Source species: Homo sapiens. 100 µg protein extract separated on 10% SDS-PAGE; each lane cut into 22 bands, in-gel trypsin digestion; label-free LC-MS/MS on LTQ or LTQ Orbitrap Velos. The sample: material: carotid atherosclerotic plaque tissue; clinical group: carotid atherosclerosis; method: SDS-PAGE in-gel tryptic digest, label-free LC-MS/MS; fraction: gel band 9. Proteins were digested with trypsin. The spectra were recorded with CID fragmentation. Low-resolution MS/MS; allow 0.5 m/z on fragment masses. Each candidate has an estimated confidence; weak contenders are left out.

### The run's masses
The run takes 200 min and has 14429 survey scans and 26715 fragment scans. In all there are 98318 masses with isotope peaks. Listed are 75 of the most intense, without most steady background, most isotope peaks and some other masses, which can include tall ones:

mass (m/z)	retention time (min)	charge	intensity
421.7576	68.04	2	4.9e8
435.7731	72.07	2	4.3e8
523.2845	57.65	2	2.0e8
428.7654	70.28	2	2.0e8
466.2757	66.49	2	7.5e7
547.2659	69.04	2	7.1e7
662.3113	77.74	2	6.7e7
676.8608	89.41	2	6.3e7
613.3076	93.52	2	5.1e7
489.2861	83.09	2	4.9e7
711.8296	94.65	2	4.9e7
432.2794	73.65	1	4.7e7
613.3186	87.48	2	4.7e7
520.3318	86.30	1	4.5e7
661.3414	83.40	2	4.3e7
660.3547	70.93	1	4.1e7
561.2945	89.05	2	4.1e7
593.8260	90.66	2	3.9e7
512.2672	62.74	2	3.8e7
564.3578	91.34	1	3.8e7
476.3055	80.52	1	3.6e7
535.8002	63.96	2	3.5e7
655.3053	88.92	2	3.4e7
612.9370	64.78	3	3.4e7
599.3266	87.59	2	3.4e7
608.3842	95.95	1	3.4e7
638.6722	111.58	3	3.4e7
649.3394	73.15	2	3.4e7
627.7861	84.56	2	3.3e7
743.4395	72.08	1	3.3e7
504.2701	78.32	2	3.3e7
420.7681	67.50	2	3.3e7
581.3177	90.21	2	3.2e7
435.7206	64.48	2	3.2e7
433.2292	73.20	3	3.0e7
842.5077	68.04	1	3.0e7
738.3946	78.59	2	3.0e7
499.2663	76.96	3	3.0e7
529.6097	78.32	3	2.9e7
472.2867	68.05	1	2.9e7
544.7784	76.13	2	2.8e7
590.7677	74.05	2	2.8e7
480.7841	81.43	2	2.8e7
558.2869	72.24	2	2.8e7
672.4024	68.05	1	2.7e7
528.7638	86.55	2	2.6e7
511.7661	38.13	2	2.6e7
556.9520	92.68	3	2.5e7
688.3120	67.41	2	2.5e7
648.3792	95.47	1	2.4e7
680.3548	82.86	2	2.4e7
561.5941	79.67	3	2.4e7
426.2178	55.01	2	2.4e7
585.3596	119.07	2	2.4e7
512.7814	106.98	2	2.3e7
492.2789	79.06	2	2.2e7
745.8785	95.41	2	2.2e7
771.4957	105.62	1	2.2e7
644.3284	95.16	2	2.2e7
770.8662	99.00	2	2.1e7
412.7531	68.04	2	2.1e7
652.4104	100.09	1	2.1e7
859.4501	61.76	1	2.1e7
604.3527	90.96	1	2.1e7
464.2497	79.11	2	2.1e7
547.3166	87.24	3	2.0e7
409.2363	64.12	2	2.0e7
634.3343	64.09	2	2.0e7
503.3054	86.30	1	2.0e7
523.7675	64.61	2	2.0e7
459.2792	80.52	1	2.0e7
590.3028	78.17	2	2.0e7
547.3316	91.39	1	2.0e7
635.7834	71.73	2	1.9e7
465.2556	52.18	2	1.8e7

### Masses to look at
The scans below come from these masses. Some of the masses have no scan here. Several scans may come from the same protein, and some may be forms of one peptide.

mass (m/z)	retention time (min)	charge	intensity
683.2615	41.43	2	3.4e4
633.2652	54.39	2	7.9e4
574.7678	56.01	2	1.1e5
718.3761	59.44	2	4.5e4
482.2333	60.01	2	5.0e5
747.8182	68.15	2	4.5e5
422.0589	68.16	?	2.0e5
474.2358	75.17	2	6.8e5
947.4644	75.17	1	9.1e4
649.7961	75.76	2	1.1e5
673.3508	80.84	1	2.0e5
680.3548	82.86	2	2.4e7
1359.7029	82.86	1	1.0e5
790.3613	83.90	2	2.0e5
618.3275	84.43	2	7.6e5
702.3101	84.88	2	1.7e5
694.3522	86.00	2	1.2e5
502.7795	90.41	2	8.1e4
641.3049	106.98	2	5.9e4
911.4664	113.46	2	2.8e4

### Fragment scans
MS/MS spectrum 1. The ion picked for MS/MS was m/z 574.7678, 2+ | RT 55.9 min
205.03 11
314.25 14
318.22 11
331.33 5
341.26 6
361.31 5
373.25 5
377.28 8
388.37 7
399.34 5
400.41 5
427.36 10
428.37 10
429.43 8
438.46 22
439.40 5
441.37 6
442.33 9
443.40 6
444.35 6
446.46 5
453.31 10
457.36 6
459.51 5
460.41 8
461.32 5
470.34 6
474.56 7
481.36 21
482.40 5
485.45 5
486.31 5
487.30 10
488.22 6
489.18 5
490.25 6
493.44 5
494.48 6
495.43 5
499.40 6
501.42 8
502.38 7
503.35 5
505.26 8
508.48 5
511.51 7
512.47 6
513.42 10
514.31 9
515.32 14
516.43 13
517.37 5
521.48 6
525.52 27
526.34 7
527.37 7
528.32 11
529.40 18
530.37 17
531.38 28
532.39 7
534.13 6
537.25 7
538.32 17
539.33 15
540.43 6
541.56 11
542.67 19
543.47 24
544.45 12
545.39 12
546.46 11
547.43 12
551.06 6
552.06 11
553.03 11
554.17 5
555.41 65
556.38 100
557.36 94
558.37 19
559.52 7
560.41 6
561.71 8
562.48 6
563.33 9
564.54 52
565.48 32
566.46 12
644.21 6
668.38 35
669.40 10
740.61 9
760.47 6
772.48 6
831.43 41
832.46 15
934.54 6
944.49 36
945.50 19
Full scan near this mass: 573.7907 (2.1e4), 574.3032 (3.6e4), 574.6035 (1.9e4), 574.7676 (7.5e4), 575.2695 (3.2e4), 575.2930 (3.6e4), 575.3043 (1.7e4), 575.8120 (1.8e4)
Proposed peptides:
1) GM(+15.99)LYYQTEK, probability 0.90
Ions assigned: 377.28 y3 | 505.26 y4 | 668.38 y5 | 831.43 y6 | 944.49 y7 | 205.03 b2 | 318.22 b3 | 481.36 b4 | 644.21 b5 | 772.48 b6 | 487.30 y4-H2O | 482.40 b4 isotope | 669.40 y5 isotope | 832.46 y6 isotope | 945.50 y7 isotope

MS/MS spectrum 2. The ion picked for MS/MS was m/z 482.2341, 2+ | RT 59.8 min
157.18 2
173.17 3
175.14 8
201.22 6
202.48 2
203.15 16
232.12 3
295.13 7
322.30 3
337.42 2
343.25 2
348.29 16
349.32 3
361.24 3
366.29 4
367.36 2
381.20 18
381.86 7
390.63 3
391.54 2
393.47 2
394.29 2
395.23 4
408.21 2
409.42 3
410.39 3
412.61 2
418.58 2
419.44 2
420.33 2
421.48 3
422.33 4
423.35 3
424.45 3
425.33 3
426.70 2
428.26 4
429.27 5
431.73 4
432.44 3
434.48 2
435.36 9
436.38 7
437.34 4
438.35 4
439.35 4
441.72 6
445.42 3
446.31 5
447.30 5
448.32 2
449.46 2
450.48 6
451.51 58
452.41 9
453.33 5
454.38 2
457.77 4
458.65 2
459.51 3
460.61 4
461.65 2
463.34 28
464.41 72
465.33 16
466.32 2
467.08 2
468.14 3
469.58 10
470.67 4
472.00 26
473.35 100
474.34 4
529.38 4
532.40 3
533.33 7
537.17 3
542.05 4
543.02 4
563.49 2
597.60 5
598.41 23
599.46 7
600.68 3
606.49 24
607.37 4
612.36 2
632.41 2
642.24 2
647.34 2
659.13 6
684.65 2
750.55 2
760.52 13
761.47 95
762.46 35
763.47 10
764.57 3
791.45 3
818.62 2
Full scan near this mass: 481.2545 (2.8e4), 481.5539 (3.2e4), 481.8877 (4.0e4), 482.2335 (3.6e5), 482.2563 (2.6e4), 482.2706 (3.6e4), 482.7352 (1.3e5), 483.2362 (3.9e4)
Proposed peptides:
1) TTYYIM(+15.99)R, probability 0.99
Ions assigned: 322.30 y2 | 435.36 y3 | 598.41 y4 | 761.47 y5 | 381.20 y5^2+ | 203.15 b2 | 366.29 b3 | 529.38 b4 | 157.18 y1-H2O | 348.29 b3-H2O | 473.35 p-H2O^2+ | 599.46 y4 isotope | 762.46 y5 isotope

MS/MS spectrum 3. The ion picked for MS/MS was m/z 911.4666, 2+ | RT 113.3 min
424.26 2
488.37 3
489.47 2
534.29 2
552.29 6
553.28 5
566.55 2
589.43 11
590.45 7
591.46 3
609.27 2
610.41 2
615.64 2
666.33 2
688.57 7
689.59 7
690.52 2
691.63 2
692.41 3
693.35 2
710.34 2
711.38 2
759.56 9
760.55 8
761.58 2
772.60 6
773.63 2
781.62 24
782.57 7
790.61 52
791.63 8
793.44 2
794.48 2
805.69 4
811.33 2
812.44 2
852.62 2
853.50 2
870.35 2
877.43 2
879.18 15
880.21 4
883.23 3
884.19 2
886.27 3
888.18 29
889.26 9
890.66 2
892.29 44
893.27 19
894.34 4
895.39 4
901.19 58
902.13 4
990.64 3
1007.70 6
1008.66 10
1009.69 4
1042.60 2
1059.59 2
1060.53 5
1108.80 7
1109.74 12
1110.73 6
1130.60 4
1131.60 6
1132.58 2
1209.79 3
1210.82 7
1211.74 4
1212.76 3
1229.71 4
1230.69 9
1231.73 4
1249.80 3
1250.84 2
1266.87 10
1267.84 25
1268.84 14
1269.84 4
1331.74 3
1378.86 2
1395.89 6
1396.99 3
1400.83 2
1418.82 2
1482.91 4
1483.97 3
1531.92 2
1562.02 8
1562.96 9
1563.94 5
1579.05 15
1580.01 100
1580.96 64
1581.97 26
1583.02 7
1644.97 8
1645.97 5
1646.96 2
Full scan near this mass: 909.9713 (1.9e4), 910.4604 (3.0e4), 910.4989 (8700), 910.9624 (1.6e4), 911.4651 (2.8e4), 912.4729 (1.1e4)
Proposed peptides: no reliable match

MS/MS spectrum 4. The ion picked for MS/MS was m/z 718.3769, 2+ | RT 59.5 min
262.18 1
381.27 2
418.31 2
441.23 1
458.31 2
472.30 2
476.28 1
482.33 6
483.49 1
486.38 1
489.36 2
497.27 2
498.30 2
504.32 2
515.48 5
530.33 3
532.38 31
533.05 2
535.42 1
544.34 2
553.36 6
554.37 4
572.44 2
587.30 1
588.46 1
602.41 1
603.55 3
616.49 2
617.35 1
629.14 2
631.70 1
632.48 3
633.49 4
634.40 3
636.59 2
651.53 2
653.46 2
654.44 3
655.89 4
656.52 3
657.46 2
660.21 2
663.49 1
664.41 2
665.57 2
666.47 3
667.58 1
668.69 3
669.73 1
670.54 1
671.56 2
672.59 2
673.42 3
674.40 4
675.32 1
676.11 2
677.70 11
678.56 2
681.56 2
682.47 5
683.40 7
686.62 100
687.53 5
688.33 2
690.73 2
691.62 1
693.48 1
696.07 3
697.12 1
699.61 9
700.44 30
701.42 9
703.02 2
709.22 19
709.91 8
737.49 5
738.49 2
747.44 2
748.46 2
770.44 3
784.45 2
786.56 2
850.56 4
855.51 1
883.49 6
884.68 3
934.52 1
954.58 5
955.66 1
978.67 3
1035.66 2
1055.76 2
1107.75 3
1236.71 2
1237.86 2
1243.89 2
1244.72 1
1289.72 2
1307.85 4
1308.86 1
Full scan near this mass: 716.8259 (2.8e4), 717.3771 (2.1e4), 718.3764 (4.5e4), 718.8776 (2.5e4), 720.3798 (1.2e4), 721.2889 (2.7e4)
Proposed peptides:
1) KAEEQLALATSM(+15.99)K, probability 0.99
Ions assigned: 482.33 y4 | 553.36 y5 | 666.47 y6 | 737.49 y7 | 850.56 y8 | 978.67 y9 | 1107.75 y10 | 1236.71 y11 | 1307.85 y12 | 654.44 y12^2+ | 699.61 b6 | 770.44 b7 | 883.49 b8 | 954.58 b9 | 682.47 b6-NH3 | 671.56 a6 | 709.22 p-H2O^2+ | 483.49 y4 isotope | 667.58 y6 isotope | 738.49 y7 isotope | 884.68 b8 isotope | 955.66 b9 isotope | 1237.86 y11 isotope | 1308.86 y12 isotope

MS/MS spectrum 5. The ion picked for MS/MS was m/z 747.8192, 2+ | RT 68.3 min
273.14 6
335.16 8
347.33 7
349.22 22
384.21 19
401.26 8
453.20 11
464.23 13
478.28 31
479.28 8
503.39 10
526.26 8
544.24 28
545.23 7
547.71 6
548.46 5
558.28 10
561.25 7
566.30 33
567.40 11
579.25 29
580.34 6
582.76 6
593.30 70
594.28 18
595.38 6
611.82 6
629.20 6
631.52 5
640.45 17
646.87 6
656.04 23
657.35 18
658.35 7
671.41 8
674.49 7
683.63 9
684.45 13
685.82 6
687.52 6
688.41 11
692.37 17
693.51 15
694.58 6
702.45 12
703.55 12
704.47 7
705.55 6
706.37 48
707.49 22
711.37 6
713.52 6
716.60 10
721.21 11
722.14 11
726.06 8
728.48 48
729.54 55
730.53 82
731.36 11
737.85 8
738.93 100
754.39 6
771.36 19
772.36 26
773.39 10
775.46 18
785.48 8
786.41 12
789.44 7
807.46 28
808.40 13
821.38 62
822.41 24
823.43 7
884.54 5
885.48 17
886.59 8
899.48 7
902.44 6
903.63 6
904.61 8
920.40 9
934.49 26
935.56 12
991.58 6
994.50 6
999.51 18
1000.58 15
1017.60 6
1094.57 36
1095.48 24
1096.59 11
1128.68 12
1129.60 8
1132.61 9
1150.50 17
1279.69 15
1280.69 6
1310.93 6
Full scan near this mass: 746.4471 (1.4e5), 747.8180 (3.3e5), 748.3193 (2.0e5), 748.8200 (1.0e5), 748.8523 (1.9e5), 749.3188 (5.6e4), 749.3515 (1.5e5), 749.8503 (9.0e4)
Proposed peptides:
1) QSGQC(+57.02)LDIDEC(+71.04)R, probability 0.75
Ions assigned: 349.22 y2 | 478.28 y3 | 593.30 y4 | 706.37 y5 | 821.38 y6 | 934.49 y7 | 1094.57 y8 | 611.82 y9^2+ | 1279.69 y10 | 640.45 y10^2+ | 273.14 b3 | 401.26 b4 | 561.25 b5 | 674.49 b6 | 789.44 b7 | 902.44 b8 | 1017.60 b9 | 688.41 y5-H2O | 384.21 b4-NH3 | 544.24 b5-NH3 | 657.35 b6-NH3 | 771.36 b7-H2O | 772.36 b7-NH3 | 884.54 b8-H2O | 885.48 b8-NH3 | 999.51 b9-H2O | 738.93 p-H2O^2+ | 479.28 y3 isotope | 545.23 b5-NH3 isotope | 594.28 y4 isotope | 658.35 b6-NH3 isotope | 707.49 y5 isotope | 773.39 b7-NH3 isotope | 822.41 y6 isotope | 886.59 b8-NH3 isotope | 935.56 y7 isotope | 1095.48 y8 isotope | 1280.69 y10 isotope

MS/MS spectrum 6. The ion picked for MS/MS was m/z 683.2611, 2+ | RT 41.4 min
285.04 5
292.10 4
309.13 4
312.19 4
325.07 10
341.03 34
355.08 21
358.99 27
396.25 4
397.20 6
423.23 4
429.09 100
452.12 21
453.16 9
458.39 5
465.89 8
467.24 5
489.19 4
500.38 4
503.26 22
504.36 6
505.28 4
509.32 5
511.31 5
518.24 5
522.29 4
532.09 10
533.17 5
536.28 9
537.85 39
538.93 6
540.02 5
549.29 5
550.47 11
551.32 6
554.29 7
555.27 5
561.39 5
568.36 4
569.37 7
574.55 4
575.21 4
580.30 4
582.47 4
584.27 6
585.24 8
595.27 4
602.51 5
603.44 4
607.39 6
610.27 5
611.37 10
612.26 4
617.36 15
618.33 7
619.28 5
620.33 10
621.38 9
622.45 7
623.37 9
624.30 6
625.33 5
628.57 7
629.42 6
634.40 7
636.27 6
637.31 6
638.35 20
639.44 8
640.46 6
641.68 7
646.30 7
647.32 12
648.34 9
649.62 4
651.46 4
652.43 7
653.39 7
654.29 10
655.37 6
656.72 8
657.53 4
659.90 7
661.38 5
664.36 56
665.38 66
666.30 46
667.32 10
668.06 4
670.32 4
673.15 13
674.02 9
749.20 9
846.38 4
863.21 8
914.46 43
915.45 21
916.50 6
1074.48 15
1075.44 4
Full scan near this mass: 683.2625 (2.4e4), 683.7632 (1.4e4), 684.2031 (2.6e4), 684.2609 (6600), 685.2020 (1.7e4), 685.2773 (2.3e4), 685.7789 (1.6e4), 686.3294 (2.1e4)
Proposed peptides:
1) C(+57.02)MC(+57.02)PAENPGC(+71.04)R, probability 0.70
Ions assigned: 503.26 y4 | 617.36 y5 | 914.46 y8 | 1074.48 y9 | 537.85 y9^2+ | 292.10 b2 | 452.12 b3 | 549.29 b4 | 620.33 b5 | 749.20 b6 | 846.38 b7-NH3 | 453.16 b3 isotope | 504.36 y4 isotope | 618.33 y5 isotope | 915.45 y8 isotope | 1075.44 y9 isotope

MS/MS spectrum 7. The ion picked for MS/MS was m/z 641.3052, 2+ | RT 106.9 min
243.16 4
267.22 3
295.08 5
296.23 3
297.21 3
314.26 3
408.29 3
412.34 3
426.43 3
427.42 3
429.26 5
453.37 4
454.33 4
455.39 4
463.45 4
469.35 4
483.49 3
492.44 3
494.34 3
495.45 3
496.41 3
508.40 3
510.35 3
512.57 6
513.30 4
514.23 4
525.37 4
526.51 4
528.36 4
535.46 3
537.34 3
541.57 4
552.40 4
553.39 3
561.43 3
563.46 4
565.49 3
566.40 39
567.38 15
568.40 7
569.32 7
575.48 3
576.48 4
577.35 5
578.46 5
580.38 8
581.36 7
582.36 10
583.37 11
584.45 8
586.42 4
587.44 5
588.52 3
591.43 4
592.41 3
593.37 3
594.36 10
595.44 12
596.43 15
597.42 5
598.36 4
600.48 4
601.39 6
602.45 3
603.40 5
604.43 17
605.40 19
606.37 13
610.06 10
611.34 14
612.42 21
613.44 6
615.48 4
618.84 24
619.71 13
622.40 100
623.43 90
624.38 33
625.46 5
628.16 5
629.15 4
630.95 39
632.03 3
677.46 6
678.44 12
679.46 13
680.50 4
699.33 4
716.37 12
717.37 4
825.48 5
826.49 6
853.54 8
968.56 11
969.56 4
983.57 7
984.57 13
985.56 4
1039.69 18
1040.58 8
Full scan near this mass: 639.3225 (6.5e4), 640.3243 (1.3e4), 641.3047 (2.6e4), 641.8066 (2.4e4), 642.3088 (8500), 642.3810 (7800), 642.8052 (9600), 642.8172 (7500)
Proposed peptides:
1) NQADC(+71.04)IPFFR, probability 0.40
Ions assigned: 469.35 y3 | 566.40 y4 | 679.46 y5 | 853.54 y6 | 968.56 y7 | 1039.69 y8 | 243.16 b2 | 314.26 b3 | 429.26 b4 | 716.37 b6 | 699.33 b6-NH3 | 567.38 y4 isotope | 680.50 y5 isotope | 717.37 b6 isotope | 969.56 y7 isotope | 1040.58 y8 isotope

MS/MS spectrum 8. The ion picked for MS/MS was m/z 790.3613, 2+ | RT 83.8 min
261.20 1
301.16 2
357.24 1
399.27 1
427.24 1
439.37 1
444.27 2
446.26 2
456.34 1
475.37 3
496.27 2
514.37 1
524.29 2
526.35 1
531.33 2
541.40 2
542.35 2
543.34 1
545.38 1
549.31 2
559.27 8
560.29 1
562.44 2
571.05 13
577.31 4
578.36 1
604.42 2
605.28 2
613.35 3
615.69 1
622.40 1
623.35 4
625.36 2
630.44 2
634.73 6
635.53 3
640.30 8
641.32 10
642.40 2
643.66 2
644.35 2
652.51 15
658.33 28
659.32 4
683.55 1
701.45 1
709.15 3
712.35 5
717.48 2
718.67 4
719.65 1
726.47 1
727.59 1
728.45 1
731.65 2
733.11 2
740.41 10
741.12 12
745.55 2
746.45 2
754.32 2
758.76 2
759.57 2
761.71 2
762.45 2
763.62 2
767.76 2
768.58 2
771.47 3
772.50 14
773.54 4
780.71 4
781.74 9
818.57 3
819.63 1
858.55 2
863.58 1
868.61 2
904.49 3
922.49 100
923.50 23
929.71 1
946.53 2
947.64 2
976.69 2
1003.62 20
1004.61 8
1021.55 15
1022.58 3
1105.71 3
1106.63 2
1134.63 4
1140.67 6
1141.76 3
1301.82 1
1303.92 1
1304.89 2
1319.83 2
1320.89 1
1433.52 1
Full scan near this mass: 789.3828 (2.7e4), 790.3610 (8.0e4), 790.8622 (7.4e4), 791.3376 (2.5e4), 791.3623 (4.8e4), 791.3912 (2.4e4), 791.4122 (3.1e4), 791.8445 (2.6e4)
Proposed peptides:
1) DSNELVPLSEDSM(+15.99)K, probability 0.99
Ions assigned: 496.27 y4 | 625.36 y5 | 712.35 y6 | 922.49 y8 | 1021.55 y9 | 1134.63 y10 | 733.11 y13^2+ | 446.26 b4 | 559.27 b5 | 658.33 b6 | 904.49 y8-H2O | 1003.62 y9-H2O | 623.35 y11-H2O^2+ | 542.35 b5-NH3 | 640.30 b6-H2O | 641.32 b6-NH3 | 630.44 a6 | 781.74 p-H2O^2+ | 560.29 b5 isotope | 642.40 b6-NH3 isotope | 659.32 b6 isotope | 923.50 y8 isotope | 1004.61 y9-H2O isotope | 1022.58 y9 isotope

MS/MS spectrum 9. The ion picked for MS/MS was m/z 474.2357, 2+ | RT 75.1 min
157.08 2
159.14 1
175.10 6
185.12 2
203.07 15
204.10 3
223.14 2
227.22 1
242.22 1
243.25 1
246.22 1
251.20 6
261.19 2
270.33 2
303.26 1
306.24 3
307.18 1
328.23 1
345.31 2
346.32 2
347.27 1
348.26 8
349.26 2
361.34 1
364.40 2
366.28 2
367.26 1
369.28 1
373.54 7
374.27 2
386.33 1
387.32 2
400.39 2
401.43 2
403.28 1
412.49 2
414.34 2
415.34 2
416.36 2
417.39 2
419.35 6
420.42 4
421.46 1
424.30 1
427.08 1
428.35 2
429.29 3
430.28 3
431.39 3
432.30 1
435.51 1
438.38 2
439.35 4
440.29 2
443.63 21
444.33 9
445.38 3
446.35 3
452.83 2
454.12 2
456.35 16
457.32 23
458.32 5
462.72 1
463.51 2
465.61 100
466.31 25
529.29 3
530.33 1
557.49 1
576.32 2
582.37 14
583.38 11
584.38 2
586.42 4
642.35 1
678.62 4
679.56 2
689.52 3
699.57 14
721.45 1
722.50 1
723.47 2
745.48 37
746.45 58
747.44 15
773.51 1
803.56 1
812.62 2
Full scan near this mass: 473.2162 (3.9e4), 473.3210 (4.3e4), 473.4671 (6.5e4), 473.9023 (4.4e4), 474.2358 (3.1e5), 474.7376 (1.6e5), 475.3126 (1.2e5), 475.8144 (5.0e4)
Relative to scan 2, the neutral mass is about 16.00 Da lighter. The peaks in common include scan 2's b2, b3 and b4. Shifted by that mass: that scan's y2 to 306.24, y3 to 419.35, y4 to 582.37, y5 to 745.48.
Proposed peptides:
1) TTYYIMR, probability 0.99
Ions assigned: 306.24 y2 | 419.35 y3 | 582.37 y4 | 745.48 y5 | 203.07 b2 | 366.28 b3 | 529.29 b4 | 157.08 y1-H2O | 348.26 b3-H2O | 465.61 p-H2O^2+ | 530.33 b4 isotope

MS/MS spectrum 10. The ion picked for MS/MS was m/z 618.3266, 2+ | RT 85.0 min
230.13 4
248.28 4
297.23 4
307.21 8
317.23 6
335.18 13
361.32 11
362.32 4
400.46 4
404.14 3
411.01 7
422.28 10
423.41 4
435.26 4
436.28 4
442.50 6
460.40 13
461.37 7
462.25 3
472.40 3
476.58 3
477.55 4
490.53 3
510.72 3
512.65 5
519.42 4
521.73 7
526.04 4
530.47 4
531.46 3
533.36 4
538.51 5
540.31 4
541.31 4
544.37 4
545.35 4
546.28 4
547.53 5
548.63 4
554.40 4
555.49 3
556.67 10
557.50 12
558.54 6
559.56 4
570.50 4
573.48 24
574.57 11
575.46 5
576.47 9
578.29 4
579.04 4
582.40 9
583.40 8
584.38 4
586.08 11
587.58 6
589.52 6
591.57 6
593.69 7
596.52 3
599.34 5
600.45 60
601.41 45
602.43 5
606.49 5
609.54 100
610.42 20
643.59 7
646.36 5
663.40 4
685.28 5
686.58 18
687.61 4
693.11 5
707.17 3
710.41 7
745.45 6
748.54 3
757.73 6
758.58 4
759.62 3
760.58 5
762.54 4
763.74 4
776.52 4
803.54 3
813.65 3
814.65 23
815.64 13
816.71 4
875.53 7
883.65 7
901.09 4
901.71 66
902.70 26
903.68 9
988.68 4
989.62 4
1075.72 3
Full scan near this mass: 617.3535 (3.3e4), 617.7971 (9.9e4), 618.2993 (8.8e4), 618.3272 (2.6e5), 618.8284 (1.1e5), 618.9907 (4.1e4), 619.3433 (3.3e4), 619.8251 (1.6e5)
Proposed peptides:
1) C(+57.02)C(+71.04)SGAIIVLTK, probability 0.90
Ions assigned: 248.28 y2 | 361.32 y3 | 460.40 y4 | 573.48 y5 | 686.58 y6 | 814.65 y8 | 901.71 y9 | 1075.72 y10 | 335.18 b2 | 422.28 b3 | 663.40 b6 | 776.52 b7 | 875.53 b8 | 988.68 b9 | 883.65 y9-H2O | 317.23 b2-H2O | 404.14 b3-H2O | 307.21 a2 | 609.54 p-H2O^2+ | 362.32 y3 isotope | 423.41 b3 isotope | 574.57 y5 isotope | 687.61 y6 isotope | 815.64 y8 isotope | 902.70 y9 isotope

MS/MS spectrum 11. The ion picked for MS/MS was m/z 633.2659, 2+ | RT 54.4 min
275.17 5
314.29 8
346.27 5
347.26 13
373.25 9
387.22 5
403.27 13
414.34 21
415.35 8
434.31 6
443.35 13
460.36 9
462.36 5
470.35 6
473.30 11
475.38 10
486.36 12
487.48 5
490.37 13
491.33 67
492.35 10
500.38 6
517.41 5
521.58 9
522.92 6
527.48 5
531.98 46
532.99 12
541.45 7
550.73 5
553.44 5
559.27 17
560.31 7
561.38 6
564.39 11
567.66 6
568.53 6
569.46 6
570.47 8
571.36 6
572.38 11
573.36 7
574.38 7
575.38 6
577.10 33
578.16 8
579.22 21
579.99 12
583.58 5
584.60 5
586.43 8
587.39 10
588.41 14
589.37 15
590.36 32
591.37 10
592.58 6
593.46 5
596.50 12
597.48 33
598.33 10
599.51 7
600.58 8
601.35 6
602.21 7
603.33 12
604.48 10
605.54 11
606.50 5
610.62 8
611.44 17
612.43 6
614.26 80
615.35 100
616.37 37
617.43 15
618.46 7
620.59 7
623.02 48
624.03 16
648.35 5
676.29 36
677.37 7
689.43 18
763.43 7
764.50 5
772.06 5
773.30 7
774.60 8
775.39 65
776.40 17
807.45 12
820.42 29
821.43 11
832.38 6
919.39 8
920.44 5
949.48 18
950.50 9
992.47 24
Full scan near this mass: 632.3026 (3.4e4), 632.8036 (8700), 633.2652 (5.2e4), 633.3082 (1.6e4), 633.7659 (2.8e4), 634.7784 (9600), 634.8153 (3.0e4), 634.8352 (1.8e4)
Proposed peptides:
1) (-17.03)-QGC(+57.02)TM(+15.99)VVGSDGR, probability 0.99
Ions assigned: 347.26 y3 | 434.31 y4 | 491.33 y5 | 590.36 y6 | 689.43 y7 | 577.10 b5 | 676.29 b6 | 775.39 b7 | 832.38 b8 | 919.39 b9 | 473.30 y5-H2O | 572.38 y6-H2O | 559.27 b5-H2O | 648.35 a6 | 492.35 y5 isotope | 578.16 b5 isotope | 591.37 y6 isotope | 677.37 b6 isotope | 776.40 b7 isotope

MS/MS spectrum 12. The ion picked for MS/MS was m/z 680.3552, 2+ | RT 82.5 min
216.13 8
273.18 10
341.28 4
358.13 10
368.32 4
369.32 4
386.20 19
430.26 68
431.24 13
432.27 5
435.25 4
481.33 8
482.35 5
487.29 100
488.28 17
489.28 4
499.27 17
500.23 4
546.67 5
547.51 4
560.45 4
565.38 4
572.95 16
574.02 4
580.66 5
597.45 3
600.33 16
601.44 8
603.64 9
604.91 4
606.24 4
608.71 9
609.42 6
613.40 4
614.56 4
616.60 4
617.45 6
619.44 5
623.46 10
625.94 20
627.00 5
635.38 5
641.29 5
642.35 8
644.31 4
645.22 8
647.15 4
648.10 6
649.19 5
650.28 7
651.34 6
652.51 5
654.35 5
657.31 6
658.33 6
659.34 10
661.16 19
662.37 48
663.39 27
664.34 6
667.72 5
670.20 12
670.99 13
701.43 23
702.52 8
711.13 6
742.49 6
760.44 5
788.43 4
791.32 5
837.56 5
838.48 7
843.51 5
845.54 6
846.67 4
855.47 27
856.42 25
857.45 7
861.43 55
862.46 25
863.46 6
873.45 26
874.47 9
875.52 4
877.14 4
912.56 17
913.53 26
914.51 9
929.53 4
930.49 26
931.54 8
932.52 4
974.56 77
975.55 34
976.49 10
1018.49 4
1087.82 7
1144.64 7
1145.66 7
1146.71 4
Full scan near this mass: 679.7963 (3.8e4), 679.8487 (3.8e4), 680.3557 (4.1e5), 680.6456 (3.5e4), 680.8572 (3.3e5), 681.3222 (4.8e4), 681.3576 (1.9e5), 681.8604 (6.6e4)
Proposed peptides:
1) NTGIIC(+57.02)TIGPASR, probability 0.99
Ions assigned: 430.26 y4 | 487.29 y5 | 600.33 y6 | 701.43 y7 | 861.43 y8 | 974.56 y9 | 1144.64 y11 | 572.95 y11^2+ | 623.46 y12^2+ | 216.13 b2 | 273.18 b3 | 386.20 b4 | 499.27 b5 | 659.34 b6 | 760.44 b7 | 873.45 b8 | 930.49 b9 | 843.51 y8-H2O | 481.33 b5-H2O | 641.29 b6-H2O | 642.35 b6-NH3 | 855.47 b8-H2O | 912.56 b9-H2O | 913.53 b9-NH3 | 358.13 a4 | 488.28 y5 isotope | 500.23 b5 isotope | 601.44 y6 isotope | 702.52 y7 isotope | 862.46 y8 isotope | 874.47 b8 isotope | 914.51 b9-NH3 isotope | 931.54 b9 isotope | 975.55 y9 isotope

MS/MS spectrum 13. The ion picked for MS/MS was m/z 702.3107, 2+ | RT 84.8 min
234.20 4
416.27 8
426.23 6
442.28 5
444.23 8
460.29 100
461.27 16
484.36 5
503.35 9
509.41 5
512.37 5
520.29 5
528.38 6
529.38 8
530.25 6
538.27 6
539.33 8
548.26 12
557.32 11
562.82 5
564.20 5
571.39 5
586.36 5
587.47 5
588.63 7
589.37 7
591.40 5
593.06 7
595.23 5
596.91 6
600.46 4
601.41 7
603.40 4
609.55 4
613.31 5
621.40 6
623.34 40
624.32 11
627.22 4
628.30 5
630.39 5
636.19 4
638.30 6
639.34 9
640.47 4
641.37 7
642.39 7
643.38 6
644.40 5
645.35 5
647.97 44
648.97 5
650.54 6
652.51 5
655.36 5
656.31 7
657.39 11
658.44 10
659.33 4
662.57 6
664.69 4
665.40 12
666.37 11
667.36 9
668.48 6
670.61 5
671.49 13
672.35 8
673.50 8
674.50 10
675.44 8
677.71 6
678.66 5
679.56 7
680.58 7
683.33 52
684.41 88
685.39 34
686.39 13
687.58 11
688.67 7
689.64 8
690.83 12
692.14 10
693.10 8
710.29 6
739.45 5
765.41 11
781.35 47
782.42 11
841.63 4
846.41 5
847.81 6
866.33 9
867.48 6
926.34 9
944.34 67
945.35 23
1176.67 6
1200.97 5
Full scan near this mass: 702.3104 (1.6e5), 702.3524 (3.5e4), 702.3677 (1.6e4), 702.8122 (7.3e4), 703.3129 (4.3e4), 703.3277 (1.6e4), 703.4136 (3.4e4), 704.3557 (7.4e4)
Proposed peptides:
1) (+27.99)-TFTC(+57.02)TAAYPESK, probability 0.85
Ions assigned: 234.20 y2 | 460.29 y4 | 623.34 y5 | 765.41 y7 | 866.33 y8 | 538.27 b4 | 639.34 b5 | 710.29 b6 | 781.35 b7 | 944.34 b8 | 442.28 y4-H2O | 520.29 b4-H2O | 926.34 b8-H2O | 461.27 y4 isotope | 624.32 y5 isotope | 640.47 b5 isotope | 782.42 b7 isotope | 867.48 y8 isotope | 945.35 b8 isotope

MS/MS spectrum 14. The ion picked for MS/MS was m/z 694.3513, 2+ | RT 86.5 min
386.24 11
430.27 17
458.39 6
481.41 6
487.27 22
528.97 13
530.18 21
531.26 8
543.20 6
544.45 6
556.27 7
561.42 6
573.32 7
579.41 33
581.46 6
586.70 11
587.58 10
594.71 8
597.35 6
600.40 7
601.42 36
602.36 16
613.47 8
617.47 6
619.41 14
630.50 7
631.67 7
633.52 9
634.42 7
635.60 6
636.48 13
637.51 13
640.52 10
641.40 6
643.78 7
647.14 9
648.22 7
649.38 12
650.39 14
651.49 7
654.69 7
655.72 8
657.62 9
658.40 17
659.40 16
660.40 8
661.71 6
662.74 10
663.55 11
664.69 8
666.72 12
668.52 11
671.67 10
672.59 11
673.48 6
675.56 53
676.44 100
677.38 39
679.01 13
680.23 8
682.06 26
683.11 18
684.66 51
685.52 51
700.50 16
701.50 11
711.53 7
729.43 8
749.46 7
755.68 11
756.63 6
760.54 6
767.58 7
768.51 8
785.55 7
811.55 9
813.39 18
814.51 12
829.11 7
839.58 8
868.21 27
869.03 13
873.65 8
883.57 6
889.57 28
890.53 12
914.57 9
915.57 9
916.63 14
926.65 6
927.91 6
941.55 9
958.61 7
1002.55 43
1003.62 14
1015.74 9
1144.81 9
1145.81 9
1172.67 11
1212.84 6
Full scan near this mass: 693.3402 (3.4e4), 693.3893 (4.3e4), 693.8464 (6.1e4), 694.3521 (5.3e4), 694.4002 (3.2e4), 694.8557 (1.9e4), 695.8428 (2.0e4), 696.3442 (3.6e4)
Against scan 12, this peptide measures about 27.99 Da heavier. The peaks in common include that scan's b4, y4, y5 and y6. Moved by the same mass: scan 12's b9 to 958.61, y7 to 729.43, y8 to 889.57, y9 to 1002.55, y11 to 1172.67.
Proposed peptides:
1) NTGIIC(+57.02)T(+27.99)IGPASR, probability 0.90
Ions assigned: 430.27 y4 | 487.27 y5 | 600.40 y6 | 729.43 y7 | 889.57 y8 | 1002.55 y9 | 1172.67 y11 | 386.24 b4 | 958.61 b9 | 481.41 b5-H2O | 883.57 b8-H2O | 941.55 b9-NH3 | 685.52 p-H2O^2+ | 890.53 y8 isotope | 1003.62 y9 isotope

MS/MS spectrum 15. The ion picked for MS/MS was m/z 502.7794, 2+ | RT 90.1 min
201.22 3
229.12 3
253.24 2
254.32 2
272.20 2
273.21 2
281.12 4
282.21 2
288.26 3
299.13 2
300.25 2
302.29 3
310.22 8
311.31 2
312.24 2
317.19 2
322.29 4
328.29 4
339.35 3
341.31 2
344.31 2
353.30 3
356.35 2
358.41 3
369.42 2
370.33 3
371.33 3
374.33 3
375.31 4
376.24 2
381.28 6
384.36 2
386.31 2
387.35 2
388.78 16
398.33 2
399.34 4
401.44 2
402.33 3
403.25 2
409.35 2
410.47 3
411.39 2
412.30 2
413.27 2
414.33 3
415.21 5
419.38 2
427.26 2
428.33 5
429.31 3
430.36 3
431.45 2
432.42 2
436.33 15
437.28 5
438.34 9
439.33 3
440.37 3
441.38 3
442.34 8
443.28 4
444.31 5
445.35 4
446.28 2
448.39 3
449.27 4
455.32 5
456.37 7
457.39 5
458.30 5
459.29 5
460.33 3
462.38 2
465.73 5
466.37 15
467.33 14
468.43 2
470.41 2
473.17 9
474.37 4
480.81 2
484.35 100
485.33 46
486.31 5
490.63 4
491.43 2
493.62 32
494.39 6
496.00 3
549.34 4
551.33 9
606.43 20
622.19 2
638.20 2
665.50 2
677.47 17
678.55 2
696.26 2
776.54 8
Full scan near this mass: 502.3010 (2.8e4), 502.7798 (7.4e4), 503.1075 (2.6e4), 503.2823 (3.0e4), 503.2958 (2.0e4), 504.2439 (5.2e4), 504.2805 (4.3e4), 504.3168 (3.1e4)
Proposed peptides:
1) Q(+0.98)VVAGLNFR, probability 0.99
Ions assigned: 322.29 y2 | 436.33 y3 | 606.43 y5 | 677.47 y6 | 776.54 y7 | 388.78 y7^2+ | 229.12 b2 | 328.29 b3 | 399.34 b4 | 456.37 b5 | 310.22 b3-H2O | 381.28 b4-H2O | 551.33 b6-H2O | 201.22 a2 | 300.25 a3 | 438.34 b5-H2O or y8^2+ | 493.62 p-H2O^2+ | 437.28 y3 isotope | 678.55 y6 isotope

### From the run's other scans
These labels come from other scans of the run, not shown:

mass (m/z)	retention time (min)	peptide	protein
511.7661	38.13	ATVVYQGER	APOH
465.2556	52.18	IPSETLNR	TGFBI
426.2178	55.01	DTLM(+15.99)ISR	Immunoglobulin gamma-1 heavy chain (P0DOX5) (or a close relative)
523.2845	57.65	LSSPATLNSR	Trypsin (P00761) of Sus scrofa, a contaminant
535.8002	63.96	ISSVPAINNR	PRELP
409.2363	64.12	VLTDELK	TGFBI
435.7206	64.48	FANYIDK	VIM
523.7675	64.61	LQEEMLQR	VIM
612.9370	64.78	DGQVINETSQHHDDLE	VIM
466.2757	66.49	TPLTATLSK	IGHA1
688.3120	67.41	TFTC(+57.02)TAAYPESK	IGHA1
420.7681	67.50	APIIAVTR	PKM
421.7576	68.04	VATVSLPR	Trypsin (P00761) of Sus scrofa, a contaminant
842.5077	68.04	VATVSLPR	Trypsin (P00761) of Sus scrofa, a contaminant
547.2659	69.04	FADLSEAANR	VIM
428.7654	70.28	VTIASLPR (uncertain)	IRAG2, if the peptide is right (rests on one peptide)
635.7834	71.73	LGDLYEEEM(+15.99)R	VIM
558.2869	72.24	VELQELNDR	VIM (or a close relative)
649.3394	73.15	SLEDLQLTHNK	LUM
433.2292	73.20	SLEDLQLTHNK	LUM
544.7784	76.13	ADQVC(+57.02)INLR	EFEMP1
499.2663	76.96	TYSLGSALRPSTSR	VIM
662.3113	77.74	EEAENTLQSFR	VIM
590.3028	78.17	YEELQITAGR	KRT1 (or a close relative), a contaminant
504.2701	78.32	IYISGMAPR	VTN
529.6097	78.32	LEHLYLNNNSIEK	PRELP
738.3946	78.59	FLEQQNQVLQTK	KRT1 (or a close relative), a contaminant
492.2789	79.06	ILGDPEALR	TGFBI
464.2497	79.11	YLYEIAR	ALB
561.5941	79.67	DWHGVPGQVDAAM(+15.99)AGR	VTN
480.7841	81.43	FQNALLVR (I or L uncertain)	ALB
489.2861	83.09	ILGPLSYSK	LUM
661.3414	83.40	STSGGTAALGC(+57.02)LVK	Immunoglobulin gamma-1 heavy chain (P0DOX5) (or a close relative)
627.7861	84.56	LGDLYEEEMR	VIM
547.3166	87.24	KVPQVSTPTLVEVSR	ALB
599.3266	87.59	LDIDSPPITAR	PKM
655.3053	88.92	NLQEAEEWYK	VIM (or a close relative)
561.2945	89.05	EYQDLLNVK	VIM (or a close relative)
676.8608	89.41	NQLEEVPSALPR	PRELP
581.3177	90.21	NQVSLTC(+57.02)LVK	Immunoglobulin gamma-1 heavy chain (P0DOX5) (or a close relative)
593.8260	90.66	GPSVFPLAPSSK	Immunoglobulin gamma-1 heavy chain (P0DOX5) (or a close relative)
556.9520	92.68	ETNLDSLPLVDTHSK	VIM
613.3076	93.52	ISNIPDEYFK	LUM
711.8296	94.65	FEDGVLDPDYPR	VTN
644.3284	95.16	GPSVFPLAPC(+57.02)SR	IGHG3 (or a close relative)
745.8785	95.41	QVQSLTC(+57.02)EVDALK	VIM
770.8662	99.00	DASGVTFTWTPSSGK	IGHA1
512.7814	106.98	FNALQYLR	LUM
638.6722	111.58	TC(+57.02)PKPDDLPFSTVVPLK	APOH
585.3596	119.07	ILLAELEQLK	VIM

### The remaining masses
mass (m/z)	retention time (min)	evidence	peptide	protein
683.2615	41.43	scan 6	C(+57.02)MC(+57.02)PAENPGC(+71.04)R (uncertain)	FBLN5, if the peptide is right
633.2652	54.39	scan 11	(-17.03)-QGC(+57.02)TM(+15.99)VVGSDGR	PGM5
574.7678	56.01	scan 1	GM(+15.99)LYYQTEK	NCF2
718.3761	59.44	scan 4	KAEEQLALATSM(+15.99)K	NCF2
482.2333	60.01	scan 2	TTYYIM(+15.99)R	PGM5
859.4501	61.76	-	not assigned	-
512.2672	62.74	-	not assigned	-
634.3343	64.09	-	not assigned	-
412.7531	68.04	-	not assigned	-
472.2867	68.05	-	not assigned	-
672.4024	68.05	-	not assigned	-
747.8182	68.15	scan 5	QSGQC(+57.02)LDIDEC(+71.04)R (uncertain)	FBLN5, if the peptide is right
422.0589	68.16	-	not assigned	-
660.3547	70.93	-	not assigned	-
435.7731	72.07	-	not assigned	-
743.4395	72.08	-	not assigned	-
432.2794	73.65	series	likely a PEG-type polymer or detergent, in a series with steps of C2H4O	-
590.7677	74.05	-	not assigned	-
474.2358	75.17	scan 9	TTYYIMR	PGM5
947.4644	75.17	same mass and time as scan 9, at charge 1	TTYYIMR	PGM5
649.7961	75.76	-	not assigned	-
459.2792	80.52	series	likely a PEG-type polymer or detergent, in a series with steps of C2H4O	-
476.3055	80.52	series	likely a PEG-type polymer or detergent, in a series with steps of C2H4O	-
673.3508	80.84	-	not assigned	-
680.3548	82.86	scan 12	NTGIIC(+57.02)TIGPASR	PKM
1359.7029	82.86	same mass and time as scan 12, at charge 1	NTGIIC(+57.02)TIGPASR	PKM
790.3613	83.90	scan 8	DSNELVPLSEDSM(+15.99)K	NCF2
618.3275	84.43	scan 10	C(+57.02)C(+71.04)SGAIIVLTK	PKM
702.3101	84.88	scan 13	(+27.99)-TFTC(+57.02)TAAYPESK	IGHA1
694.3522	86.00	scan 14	NTGIIC(+57.02)T(+27.99)IGPASR	PKM
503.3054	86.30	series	likely a PEG-type polymer or detergent, in a series with steps of C2H4O	-
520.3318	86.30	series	likely a PEG-type polymer or detergent, in a series with steps of C2H4O	-
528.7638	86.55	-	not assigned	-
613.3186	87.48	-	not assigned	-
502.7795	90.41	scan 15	Q(+0.98)VVAGLNFR	KNG1
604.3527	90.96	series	likely a PEG-type polymer or detergent, in a series with steps of C2H4O	-
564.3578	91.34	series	likely a PEG-type polymer or detergent, in a series with steps of C2H4O	-
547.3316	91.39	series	likely a PEG-type polymer or detergent, in a series with steps of C2H4O	-
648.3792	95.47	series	likely a PEG-type polymer or detergent, in a series with steps of C2H4O	-
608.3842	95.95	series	likely a PEG-type polymer or detergent, in a series with steps of C2H4O	-
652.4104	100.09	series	likely a PEG-type polymer or detergent, in a series with steps of C2H4O	-
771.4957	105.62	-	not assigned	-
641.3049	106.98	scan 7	NQADC(+71.04)IPFFR (only a guess)	MPO, if the peptide is right
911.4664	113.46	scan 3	not assigned	-

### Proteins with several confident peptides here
- Scans 1, 4 and 8: 3 peptides of Neutrophil cytosol factor 2 (NCF2, P19878). These scans cover residues 78-86, 139-151 and 398-411 of its 526 residues.
- Scans 2, 9 and 11: 2 peptides of Phosphoglucomutase-like protein 5 (PGM5, Q15124). These scans cover residues 58-69 and 442-448 of its 567 residues.
- Scans 10, 12 and 14: 2 peptides of Pyruvate kinase PKM (PKM, P14618). These scans cover residues 44-56 and 423-433 of its 531 residues.